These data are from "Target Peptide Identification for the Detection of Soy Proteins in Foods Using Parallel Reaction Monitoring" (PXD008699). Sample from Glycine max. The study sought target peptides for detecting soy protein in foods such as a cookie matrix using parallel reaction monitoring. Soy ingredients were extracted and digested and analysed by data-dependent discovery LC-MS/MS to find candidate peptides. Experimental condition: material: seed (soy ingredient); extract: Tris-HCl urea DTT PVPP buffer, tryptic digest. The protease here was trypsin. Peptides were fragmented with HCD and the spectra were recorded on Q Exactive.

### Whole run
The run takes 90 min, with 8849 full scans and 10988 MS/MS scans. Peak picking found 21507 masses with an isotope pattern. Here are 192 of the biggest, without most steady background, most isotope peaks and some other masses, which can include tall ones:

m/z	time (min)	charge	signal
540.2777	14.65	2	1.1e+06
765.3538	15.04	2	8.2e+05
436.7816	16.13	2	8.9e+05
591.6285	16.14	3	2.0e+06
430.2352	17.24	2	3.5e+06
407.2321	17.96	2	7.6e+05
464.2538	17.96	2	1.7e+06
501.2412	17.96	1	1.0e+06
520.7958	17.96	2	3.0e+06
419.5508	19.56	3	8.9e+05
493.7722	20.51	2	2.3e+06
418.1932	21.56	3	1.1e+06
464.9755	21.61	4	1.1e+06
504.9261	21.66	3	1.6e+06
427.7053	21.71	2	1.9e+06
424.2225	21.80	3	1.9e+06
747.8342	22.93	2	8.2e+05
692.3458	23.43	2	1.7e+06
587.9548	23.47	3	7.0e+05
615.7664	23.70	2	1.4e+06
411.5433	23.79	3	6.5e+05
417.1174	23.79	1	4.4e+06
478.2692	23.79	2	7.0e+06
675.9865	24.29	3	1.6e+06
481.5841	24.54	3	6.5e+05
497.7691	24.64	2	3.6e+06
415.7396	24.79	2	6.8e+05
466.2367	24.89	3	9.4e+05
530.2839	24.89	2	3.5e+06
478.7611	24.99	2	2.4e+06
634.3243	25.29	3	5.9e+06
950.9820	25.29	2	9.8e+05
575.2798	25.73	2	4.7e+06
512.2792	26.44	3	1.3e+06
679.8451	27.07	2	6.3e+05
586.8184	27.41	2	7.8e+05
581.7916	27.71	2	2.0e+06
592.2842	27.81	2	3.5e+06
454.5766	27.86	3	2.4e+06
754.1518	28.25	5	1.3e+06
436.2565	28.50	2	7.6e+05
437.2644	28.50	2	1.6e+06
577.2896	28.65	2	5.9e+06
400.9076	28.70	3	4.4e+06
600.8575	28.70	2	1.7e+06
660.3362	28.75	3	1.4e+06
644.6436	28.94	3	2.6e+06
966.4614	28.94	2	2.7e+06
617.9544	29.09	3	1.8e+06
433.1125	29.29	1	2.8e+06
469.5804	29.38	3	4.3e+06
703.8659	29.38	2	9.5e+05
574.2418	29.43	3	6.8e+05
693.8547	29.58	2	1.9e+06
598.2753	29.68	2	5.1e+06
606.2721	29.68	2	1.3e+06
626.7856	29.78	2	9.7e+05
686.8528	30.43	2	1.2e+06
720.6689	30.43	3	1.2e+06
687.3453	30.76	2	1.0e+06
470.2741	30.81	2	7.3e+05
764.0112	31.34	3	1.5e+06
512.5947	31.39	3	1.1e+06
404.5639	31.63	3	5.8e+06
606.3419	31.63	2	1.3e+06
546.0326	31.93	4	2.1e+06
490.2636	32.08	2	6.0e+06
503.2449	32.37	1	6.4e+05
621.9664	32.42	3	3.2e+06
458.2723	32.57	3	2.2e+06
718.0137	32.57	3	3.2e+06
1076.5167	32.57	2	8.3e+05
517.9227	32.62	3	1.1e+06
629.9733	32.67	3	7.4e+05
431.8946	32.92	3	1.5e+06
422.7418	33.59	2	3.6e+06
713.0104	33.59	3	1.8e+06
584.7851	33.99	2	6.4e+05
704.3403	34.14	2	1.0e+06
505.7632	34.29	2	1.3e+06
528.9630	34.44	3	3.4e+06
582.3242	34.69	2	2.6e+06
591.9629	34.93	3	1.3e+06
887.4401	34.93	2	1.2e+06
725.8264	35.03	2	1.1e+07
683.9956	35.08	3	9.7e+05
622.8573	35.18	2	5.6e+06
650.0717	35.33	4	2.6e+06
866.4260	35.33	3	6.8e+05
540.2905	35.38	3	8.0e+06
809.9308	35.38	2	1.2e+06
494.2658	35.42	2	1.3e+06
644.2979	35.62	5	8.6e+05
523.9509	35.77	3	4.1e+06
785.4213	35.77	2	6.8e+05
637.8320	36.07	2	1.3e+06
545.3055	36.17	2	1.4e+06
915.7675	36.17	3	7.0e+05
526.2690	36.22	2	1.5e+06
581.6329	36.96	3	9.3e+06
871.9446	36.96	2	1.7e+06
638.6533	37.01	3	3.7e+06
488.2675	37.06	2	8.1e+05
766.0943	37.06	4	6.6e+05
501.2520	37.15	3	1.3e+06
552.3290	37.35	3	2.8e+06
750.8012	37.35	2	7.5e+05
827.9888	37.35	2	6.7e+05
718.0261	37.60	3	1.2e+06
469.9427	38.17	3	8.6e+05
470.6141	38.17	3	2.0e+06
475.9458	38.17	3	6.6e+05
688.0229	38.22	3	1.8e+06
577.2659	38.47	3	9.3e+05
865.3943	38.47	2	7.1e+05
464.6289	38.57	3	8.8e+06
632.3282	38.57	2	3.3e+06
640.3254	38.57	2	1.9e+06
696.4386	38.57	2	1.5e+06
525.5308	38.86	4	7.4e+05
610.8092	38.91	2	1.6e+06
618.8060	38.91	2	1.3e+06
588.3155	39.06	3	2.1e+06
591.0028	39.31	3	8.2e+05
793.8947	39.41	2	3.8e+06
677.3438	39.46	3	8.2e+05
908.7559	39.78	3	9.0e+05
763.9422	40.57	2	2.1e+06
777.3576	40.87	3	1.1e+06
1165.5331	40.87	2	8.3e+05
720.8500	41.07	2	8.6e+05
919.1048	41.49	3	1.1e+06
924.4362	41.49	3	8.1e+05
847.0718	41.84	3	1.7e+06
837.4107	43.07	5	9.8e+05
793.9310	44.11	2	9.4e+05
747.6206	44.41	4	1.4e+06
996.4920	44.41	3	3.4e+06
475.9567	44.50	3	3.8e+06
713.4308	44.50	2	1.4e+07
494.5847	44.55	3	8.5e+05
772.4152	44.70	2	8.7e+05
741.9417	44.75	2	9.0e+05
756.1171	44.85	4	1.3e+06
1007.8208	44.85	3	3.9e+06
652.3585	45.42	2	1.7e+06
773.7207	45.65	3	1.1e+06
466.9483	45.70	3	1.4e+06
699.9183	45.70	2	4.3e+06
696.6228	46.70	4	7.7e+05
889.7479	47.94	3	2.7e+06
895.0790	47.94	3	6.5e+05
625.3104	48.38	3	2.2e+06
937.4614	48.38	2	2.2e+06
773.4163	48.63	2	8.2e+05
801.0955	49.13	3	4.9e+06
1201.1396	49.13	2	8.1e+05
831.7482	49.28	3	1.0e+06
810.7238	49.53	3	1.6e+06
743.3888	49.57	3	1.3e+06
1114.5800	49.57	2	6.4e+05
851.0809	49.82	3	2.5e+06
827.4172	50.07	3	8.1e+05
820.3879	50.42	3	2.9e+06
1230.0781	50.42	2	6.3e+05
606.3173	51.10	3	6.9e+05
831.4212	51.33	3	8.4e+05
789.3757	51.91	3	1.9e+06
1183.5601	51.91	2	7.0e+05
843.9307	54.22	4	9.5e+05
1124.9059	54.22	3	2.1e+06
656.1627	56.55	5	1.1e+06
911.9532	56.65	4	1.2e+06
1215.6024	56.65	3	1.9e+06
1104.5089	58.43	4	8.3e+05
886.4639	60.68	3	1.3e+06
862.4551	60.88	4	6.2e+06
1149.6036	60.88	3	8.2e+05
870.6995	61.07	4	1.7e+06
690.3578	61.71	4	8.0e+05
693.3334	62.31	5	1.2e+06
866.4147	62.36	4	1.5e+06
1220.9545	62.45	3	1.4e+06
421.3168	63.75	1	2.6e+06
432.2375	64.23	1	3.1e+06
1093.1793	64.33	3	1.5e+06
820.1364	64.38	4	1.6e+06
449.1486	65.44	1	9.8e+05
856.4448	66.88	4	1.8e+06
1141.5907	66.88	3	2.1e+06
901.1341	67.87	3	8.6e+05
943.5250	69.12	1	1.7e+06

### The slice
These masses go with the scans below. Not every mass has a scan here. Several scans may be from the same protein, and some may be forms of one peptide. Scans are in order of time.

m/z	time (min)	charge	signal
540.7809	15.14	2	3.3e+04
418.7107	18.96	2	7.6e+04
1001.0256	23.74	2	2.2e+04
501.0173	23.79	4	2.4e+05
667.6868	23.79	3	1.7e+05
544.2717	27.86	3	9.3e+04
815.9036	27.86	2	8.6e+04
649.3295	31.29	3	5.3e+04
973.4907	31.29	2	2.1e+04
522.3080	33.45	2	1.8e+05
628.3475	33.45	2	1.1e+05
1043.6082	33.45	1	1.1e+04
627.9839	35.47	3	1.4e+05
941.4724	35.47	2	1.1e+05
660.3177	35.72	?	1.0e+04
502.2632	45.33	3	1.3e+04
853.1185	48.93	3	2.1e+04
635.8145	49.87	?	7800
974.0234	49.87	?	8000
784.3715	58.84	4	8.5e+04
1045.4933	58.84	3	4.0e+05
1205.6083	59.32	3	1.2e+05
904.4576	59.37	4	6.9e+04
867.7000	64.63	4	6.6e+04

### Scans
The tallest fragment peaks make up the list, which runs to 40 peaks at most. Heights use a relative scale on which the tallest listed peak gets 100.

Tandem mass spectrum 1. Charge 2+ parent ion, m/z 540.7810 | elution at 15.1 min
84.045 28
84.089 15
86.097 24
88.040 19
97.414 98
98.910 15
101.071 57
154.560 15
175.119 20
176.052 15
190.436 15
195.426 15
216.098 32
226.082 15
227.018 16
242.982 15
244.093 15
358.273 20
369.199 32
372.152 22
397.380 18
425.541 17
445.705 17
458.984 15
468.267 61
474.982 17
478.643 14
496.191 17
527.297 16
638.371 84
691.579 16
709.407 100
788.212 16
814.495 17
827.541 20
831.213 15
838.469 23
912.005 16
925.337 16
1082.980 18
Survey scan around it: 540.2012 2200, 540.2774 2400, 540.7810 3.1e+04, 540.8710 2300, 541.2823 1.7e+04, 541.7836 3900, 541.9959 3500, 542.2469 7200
Suggested sequence: NEQAGLVGHR (prob. 99%)
Peak assignments:
175.12: y1
369.20: y3
468.27: y4
638.37: y6
709.41: y7
244.09: b2
372.15: b3
226.08: b2-H2O
216.10: a2
84.05: immonium E-H2O
86.10: immonium L/I
101.07: immonium Q

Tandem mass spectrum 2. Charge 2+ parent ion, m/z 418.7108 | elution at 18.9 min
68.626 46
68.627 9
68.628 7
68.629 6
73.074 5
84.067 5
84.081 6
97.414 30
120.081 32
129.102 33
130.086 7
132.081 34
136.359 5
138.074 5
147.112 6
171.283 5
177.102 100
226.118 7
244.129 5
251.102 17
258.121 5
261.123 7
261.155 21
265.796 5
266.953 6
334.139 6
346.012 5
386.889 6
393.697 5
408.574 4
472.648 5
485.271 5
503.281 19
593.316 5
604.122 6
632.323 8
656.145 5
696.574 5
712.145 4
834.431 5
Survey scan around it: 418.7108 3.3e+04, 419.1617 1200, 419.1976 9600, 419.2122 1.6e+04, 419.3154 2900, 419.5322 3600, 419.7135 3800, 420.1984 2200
Suggested sequence: unassigned

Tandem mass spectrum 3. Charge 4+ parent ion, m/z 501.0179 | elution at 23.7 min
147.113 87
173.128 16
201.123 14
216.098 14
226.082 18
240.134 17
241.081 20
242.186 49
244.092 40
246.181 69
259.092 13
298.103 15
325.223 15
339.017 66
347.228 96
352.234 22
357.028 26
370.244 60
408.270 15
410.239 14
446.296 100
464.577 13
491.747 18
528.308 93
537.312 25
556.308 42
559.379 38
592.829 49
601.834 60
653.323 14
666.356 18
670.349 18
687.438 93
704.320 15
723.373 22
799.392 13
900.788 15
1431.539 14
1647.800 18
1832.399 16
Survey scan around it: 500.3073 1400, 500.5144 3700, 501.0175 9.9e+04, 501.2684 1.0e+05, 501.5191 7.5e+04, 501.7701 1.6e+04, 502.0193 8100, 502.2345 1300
Suggested sequence: KLQGENEEEEKGAIVTVK (prob. 99%)
Peak assignments:
147.11: y1
246.18: y2
347.23: y3
446.30: y4
559.38: y5
687.44: y7
408.27: y8 2+
537.31: y10 2+
601.83: y11 2+
666.36: y12 2+
723.37: y13 2+
242.19: b2
370.24: b3
556.31: b5
670.35: b6
799.39: b7
528.31: y10-H2O 2+
592.83: y11-H2O 2+
352.23: b3-H2O
410.24: b4-NH3
653.32: b6-NH3
173.13: int VT-CO
201.12: int VT
216.10: int EN-CO
226.08: int EN-H2O
241.08: int EE-H2O
244.09: int EN
259.09: int EE

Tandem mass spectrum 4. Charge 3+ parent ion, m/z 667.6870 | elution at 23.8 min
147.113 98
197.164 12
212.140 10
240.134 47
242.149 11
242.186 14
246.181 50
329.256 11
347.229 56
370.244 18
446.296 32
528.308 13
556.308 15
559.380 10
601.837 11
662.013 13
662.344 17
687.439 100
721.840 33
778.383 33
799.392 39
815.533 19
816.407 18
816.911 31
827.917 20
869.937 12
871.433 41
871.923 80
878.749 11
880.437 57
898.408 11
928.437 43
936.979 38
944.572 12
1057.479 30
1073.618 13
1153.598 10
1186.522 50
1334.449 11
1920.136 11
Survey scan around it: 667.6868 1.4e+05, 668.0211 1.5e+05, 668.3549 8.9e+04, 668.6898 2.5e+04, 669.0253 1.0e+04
The same neutral mass as scan 3, at another charge and at about the same time. The peaks in common include scan 3's b7, y1, y2, y3, y4, y5, y7 and y11 2+.
Suggested sequence: KLQGENEEEEKGAIVTVK (prob. 99%)
Peak assignments:
147.11: y1
246.18: y2
347.23: y3
446.30: y4
559.38: y5
687.44: y7
815.53: y8
944.57: y9
1073.62: y10
601.84: y11 2+
816.41: y15 2+
880.44: y16 2+
936.98: y17 2+
242.19: b2
370.24: b3
556.31: b5
799.39: b7
928.44: b8
1057.48: b9
1186.52: b10
721.84: b13 2+
778.38: b14 2+
827.92: b15 2+
528.31: y10-H2O 2+
871.43: y16-H2O 2+
871.92: y16-NH3 2+
662.01: precursor-NH3 3+
242.15: int LQ
662.34: precursor-NH3 3+ M+1
816.91: y15 2+ M+1

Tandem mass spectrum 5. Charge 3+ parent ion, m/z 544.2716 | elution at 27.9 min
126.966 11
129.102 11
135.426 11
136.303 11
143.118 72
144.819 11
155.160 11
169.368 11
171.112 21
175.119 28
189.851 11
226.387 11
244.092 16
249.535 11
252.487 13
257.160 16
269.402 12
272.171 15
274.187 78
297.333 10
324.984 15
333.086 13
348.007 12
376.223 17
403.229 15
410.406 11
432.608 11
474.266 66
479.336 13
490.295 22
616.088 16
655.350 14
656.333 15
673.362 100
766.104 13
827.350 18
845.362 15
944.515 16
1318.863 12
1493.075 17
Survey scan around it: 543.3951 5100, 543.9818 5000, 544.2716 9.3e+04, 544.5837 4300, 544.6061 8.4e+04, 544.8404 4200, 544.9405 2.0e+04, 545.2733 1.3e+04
Suggested sequence: AVDQSDASAIQAAEVR (prob. 99%)
Peak assignments:
175.12: y1
274.19: y2
403.23: y3
474.27: y4
673.36: y6
944.52: y9
171.11: b2
845.36: b9
257.16: y2-NH3
655.35: y6-H2O
656.33: y6-NH3
827.35: b9-H2O
143.12: a2
244.09: int DQ

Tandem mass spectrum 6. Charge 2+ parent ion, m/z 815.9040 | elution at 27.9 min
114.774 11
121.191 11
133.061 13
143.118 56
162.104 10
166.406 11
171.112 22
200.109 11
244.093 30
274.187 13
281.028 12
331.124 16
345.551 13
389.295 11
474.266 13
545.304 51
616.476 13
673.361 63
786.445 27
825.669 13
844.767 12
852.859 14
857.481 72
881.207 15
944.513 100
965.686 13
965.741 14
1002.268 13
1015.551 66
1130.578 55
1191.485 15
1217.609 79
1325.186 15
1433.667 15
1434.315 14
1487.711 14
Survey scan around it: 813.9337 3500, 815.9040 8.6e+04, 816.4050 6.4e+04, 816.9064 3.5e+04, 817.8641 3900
Same neutral mass as scan 5, at another charge and at about the same time. Shared peaks include scan 5's b2, y2, y4, y6 and y9.
Suggested sequence: AVDQSDASAIQAAEVR (prob. 99%)
Peak assignments:
274.19: y2
474.27: y4
545.30: y5
673.36: y6
786.45: y7
857.48: y8
944.51: y9
1015.55: y10
1130.58: y11
1217.61: y12
171.11: b2
143.12: a2
244.09: int DQ
331.12: int DQS

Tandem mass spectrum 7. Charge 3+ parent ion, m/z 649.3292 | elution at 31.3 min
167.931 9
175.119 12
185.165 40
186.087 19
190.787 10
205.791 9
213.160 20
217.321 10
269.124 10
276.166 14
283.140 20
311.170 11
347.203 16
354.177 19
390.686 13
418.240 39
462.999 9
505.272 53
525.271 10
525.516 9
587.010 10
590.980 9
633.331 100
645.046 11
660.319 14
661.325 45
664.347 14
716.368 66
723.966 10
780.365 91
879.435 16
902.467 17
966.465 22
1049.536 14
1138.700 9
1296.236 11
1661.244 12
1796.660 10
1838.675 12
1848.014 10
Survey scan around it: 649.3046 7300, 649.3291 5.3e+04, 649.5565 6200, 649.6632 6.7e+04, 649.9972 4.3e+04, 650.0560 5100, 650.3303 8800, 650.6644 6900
Suggested sequence: VLGQTQPGGAASVM(ox)QSAATR (prob. 99%)
Peak assignments:
175.12: y1
276.17: y2
347.20: y3
418.24: y4
505.27: y5
633.33: y6
780.37: y7
390.69: y7 2+
879.44: y8
966.47: y9
660.32: y14 2+
213.16: b2
716.37: y7-CH4SO
902.47: y9-CH4SO
1049.54: b12-H2O
185.17: a2
186.09: int GQ
283.14: int QPG
354.18: int PGGAA

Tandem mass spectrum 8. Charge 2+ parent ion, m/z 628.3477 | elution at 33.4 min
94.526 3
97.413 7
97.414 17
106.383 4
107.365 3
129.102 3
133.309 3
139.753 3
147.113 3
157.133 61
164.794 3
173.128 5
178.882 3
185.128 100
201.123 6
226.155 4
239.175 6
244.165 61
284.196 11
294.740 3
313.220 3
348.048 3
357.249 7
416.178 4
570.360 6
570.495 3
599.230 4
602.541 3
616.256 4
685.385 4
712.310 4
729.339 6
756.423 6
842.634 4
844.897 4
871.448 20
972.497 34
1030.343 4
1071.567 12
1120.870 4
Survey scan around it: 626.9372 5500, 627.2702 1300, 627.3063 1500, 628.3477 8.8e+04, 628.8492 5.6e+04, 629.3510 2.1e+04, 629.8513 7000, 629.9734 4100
Suggested sequence: ALVTDADNVIPK (prob. 99%)
Peak assignments:
147.11: y1
244.17: y2
357.25: y3
570.36: y5
685.39: y6
756.42: y7
871.45: y8
972.50: y9
1071.57: y10
185.13: b2
284.20: b3
129.10: y1-H2O
226.16: y2-H2O
157.13: a2
173.13: int VT-CO
201.12: int VT

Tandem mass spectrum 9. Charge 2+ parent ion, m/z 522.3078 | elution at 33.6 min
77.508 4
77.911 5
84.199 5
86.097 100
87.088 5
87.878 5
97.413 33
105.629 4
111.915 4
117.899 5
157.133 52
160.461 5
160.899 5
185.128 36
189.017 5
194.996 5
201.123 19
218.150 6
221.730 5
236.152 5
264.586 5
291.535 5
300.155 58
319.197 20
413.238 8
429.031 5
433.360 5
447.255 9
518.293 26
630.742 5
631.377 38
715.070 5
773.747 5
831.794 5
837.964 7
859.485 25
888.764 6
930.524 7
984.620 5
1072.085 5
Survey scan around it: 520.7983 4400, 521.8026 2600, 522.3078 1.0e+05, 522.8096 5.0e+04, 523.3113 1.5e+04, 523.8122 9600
Suggested sequence: LADILAGATAK (prob. 99%)
Peak assignments:
218.15: y2
319.20: y3
447.26: y5
518.29: y6
631.38: y7
859.49: y9
930.52: y10
185.13: b2
300.16: b3
413.24: b4
201.12: y2-NH3
157.13: a2
86.10: immonium L/I

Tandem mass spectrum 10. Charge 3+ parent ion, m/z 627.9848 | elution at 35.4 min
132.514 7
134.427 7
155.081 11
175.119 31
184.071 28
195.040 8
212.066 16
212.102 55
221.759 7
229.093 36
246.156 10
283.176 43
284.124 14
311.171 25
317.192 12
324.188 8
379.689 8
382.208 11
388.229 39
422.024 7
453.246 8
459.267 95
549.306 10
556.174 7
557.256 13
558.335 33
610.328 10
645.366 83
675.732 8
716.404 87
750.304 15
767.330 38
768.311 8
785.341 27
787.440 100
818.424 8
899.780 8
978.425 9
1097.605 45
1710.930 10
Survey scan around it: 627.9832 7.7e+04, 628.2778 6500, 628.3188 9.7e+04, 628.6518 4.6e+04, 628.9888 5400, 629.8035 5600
Suggested sequence: NNPDATATPGGVAASVAAAAR (prob. 99%)
Peak assignments:
175.12: y1
246.16: y2
317.19: y3
388.23: y4
459.27: y5
558.34: y6
645.37: y7
716.40: y8
787.44: y9
1097.61: y13
549.31: y13 2+
229.09: b2
785.34: b8
818.42: y19-H2O 2+
212.07: b2-NH3
767.33: b8-H2O
768.31: b8-NH3
978.43: b11-H2O
155.08: int PG
212.10: int NP
284.12: int PDA
311.17: int PGGV
382.21: int PGGVA
453.25: int PGGVAA
557.26: int PDATAT

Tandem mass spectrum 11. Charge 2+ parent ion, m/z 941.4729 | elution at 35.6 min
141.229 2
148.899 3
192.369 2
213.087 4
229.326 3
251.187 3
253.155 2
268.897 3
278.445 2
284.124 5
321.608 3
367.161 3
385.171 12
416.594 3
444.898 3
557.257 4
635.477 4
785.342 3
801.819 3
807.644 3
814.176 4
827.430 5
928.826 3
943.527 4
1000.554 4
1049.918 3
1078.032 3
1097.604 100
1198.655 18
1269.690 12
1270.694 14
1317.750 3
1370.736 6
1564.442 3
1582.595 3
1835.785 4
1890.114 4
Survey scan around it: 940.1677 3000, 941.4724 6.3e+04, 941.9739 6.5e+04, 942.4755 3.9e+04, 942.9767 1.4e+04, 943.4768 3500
Suggested sequence: NNPDATATPGGVAASVAAAAR (prob. 90%)
Peak assignments:
943.53: y11
1000.55: y12
1097.60: y13
1198.66: y14
1269.69: y15
1370.74: y16
827.43: y19 2+
785.34: b8
213.09: int PD
284.12: int PDA
385.17: int PDAT
557.26: int PDATAT
1270.69: y15 M+1

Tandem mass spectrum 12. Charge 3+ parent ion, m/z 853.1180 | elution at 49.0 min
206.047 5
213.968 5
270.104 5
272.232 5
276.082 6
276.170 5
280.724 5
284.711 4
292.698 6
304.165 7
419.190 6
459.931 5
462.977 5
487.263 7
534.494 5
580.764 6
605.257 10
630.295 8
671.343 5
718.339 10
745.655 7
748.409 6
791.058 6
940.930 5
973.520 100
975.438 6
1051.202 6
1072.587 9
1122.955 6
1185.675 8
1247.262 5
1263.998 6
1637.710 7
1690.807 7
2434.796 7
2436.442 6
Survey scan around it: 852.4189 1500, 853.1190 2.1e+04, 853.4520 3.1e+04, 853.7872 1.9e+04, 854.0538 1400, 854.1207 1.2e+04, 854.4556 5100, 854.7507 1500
Suggested sequence: (cam)-VFDGELQEGQVLIVPQNFAVAAR (prob. 35%)
Peak assignments:
748.41: y7
973.52: y9
487.26: y9 2+
1072.59: y10
1185.68: y11
304.17: b2
419.19: b3
605.26: b5
718.34: b6
975.44: b8
276.17: a2

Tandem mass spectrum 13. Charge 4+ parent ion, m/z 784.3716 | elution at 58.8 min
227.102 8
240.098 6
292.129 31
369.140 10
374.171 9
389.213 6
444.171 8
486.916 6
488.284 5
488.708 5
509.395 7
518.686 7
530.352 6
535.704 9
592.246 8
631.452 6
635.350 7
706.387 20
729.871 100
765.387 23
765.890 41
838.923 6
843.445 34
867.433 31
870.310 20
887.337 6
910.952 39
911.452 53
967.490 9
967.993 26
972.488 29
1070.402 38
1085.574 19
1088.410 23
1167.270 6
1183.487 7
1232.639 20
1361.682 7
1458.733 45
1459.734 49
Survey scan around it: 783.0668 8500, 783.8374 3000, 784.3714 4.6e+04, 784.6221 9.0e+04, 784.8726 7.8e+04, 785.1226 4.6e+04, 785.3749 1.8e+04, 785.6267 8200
Suggested sequence: QQEEENEGGSILSGFAPEFLEHAFVVDR (prob. 99%)
Peak assignments:
389.21: y3
488.28: y4
635.35: y5
706.39: y6
843.45: y7
972.49: y8
1085.57: y9
1232.64: y10
1361.68: y11
1458.73: y12
729.87: y12 2+
486.92: y12 3+
765.39: y13 2+
838.92: y14 2+
867.43: y15 2+
910.95: y16 2+
967.49: y17 2+
887.34: b7
1088.41: b10
240.10: b2-NH3
369.14: b3-NH3
870.31: b7-NH3
1070.40: b10-H2O
1183.49: b11-H2O
227.10: int PE
292.13: int SGF
374.17: int PEF
765.89: y13 2+ M+1
911.45: y16 2+ M+1
1459.73: y12 M+1

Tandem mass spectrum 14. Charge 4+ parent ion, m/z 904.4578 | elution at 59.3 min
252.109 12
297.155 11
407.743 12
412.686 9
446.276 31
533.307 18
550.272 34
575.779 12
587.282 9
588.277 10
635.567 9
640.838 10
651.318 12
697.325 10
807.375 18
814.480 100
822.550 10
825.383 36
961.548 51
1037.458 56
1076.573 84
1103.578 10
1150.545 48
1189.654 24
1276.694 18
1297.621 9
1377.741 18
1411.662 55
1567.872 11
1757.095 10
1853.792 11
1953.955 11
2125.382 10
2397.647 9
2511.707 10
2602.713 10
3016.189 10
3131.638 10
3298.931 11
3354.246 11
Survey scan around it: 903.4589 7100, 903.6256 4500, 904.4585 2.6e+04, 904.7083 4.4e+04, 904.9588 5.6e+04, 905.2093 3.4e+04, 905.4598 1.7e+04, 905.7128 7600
Suggested sequence: HNIGQTSSPDIFNPQAGSITTATSLDFPALSWLK (prob. 90%)
Peak assignments:
446.28: y3
533.31: y4
814.48: y7
407.74: y7 2+
961.55: y8
1076.57: y9
1189.65: y10
1276.69: y11
1377.74: y12
252.11: b2
550.27: b5
651.32: b6
825.38: b8
1037.46: b10
1150.55: b11
575.78: b11 2+
1297.62: b12
1411.66: b13
807.38: b8-H2O
697.33: b13-H2O 2+
297.16: int PQA
587.28: int PDIFN

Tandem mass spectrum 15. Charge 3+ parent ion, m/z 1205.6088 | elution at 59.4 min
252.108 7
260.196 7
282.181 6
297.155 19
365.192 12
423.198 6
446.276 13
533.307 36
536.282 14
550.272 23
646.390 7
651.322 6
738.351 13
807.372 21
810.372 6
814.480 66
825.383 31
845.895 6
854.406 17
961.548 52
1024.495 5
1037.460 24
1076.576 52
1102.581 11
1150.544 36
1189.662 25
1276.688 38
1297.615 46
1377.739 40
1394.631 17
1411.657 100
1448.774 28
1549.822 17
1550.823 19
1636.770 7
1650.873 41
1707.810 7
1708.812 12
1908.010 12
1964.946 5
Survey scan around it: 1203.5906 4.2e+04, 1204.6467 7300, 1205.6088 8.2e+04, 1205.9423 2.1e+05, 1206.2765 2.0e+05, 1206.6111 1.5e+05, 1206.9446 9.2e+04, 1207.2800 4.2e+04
The same neutral mass as scan 14, in a different charge state and at about the same time. Recurring here: that scan's y3, y4, y7, y8, y9, y10, y11 and y12.
Suggested sequence: HNIGQTSSPDIFNPQAGSITTATSLDFPALSWLK (prob. 99%)
Peak assignments:
260.20: y2
446.28: y3
533.31: y4
646.39: y5
814.48: y7
961.55: y8
1076.58: y9
1189.66: y10
1276.69: y11
1377.74: y12
1448.77: y13
1549.82: y14
1650.87: y15
1908.01: y18
1102.58: y21 2+
252.11: b2
365.19: b3
550.27: b5
651.32: b6
738.35: b7
825.38: b8
1037.46: b10
1150.54: b11
1297.62: b12
1411.66: b13
1636.77: b15
1707.81: b16
854.41: b16 2+
1964.95: b19
807.37: b8-H2O
1394.63: b13-NH3
810.37: b15-NH3 2+
845.90: b16-NH3 2+
1024.50: b20-H2O 2+
282.18: int PAL
297.16: int PQA
1550.82: y14 M+1
1708.81: b16 M+1

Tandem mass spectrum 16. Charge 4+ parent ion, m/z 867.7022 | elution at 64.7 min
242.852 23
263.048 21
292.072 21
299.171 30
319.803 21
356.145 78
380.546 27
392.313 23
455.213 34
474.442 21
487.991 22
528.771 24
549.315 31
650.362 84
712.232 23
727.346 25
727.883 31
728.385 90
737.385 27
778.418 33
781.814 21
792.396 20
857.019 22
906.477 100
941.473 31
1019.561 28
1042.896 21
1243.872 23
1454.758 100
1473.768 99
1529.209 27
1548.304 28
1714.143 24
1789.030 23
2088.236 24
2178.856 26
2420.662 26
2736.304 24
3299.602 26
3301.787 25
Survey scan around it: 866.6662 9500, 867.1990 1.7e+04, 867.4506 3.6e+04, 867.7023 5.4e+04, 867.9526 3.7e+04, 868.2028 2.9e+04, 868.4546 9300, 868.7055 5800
Suggested sequence: TN(deam)DRPSIGNLAGAN(deam)SLLNALPEEVIQQTFNLR (prob. 20%); TNDRPSIGN(deam)LAGAN(deam)SLLNALPEEVIQQTFNLR (prob. 15%); TN(deam)DRPSIGN(deam)LAGANSLLNALPEEVIQQTFNLR (prob. 15%); TN(deam)DRPSIGNLAGANSLLNALPEEVIQQTFNLR as its M+1 isotope (prob. 10%)
Peak assignments (best match):
549.32: y4
650.36: y5
778.42: y6
906.48: y7
1019.56: y8
1473.77: y12
737.39: y12 2+
941.47: b19 2+
728.39: y12-H2O 2+
299.17: int NLA
356.15: int PEE
455.21: int PEEV

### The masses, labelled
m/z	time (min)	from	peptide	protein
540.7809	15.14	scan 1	NEQAGLVGHR	PM25
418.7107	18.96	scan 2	unlabelled	-
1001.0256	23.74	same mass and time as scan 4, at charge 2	KLQGENEEEEKGAIVTVK	GY3
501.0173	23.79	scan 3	KLQGENEEEEKGAIVTVK	GY3
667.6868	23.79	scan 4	KLQGENEEEEKGAIVTVK	GY3
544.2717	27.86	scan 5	AVDQSDASAIQAAEVR	PM25
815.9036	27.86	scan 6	AVDQSDASAIQAAEVR	PM25
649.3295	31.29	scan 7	VLGQTQPGGAASVM(ox)QSAATR	PM25
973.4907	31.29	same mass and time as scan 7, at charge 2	VLGQTQPGGAASVM(ox)QSAATR	PM25
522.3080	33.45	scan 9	LADILAGATAK	PM25
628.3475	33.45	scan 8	ALVTDADNVIPK	Bet v I/Major latex protein domain-containing protein (C6T588)
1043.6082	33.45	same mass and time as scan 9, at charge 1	LADILAGATAK	PM25
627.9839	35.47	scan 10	NNPDATATPGGVAASVAAAAR	PM25
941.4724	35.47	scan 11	NNPDATATPGGVAASVAAAAR	PM25
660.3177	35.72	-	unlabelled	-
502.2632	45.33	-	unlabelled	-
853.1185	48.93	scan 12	(cam)-VFDGELQEGQVLIVPQNFAVAAR (only a guess)	GY3, if the peptide is right
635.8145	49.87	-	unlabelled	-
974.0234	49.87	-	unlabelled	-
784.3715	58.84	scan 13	QQEEENEGGSILSGFAPEFLEHAFVVDR	GY3
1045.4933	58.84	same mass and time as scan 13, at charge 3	QQEEENEGGSILSGFAPEFLEHAFVVDR	GY3
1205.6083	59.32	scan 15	HNIGQTSSPDIFNPQAGSITTATSLDFPALSWLK	GY3
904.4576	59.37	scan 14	HNIGQTSSPDIFNPQAGSITTATSLDFPALSWLK	GY3
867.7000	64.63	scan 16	TN(deam)DRPSIGNLAGAN(deam)SLLNALPEEVIQQTFNLR (only a guess)	GY3, if the peptide is right

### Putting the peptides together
- Scans 1, 5, 6, 7, 9, 10 and 11: 5 peptides of Seed maturation protein PM25 (PM25, I1NGG4). These scans cover residues 47-76, 148-163, 198-208 and 230-250 of its 256 residues.
- Scans 3, 4, 13, 14 and 15: 3 peptides of Glycinin G3 (GY3, P11828). These scans cover residues 209-236, 241-258 and 309-342 of its 481 residues. Scans 12 and 16 may belong here too.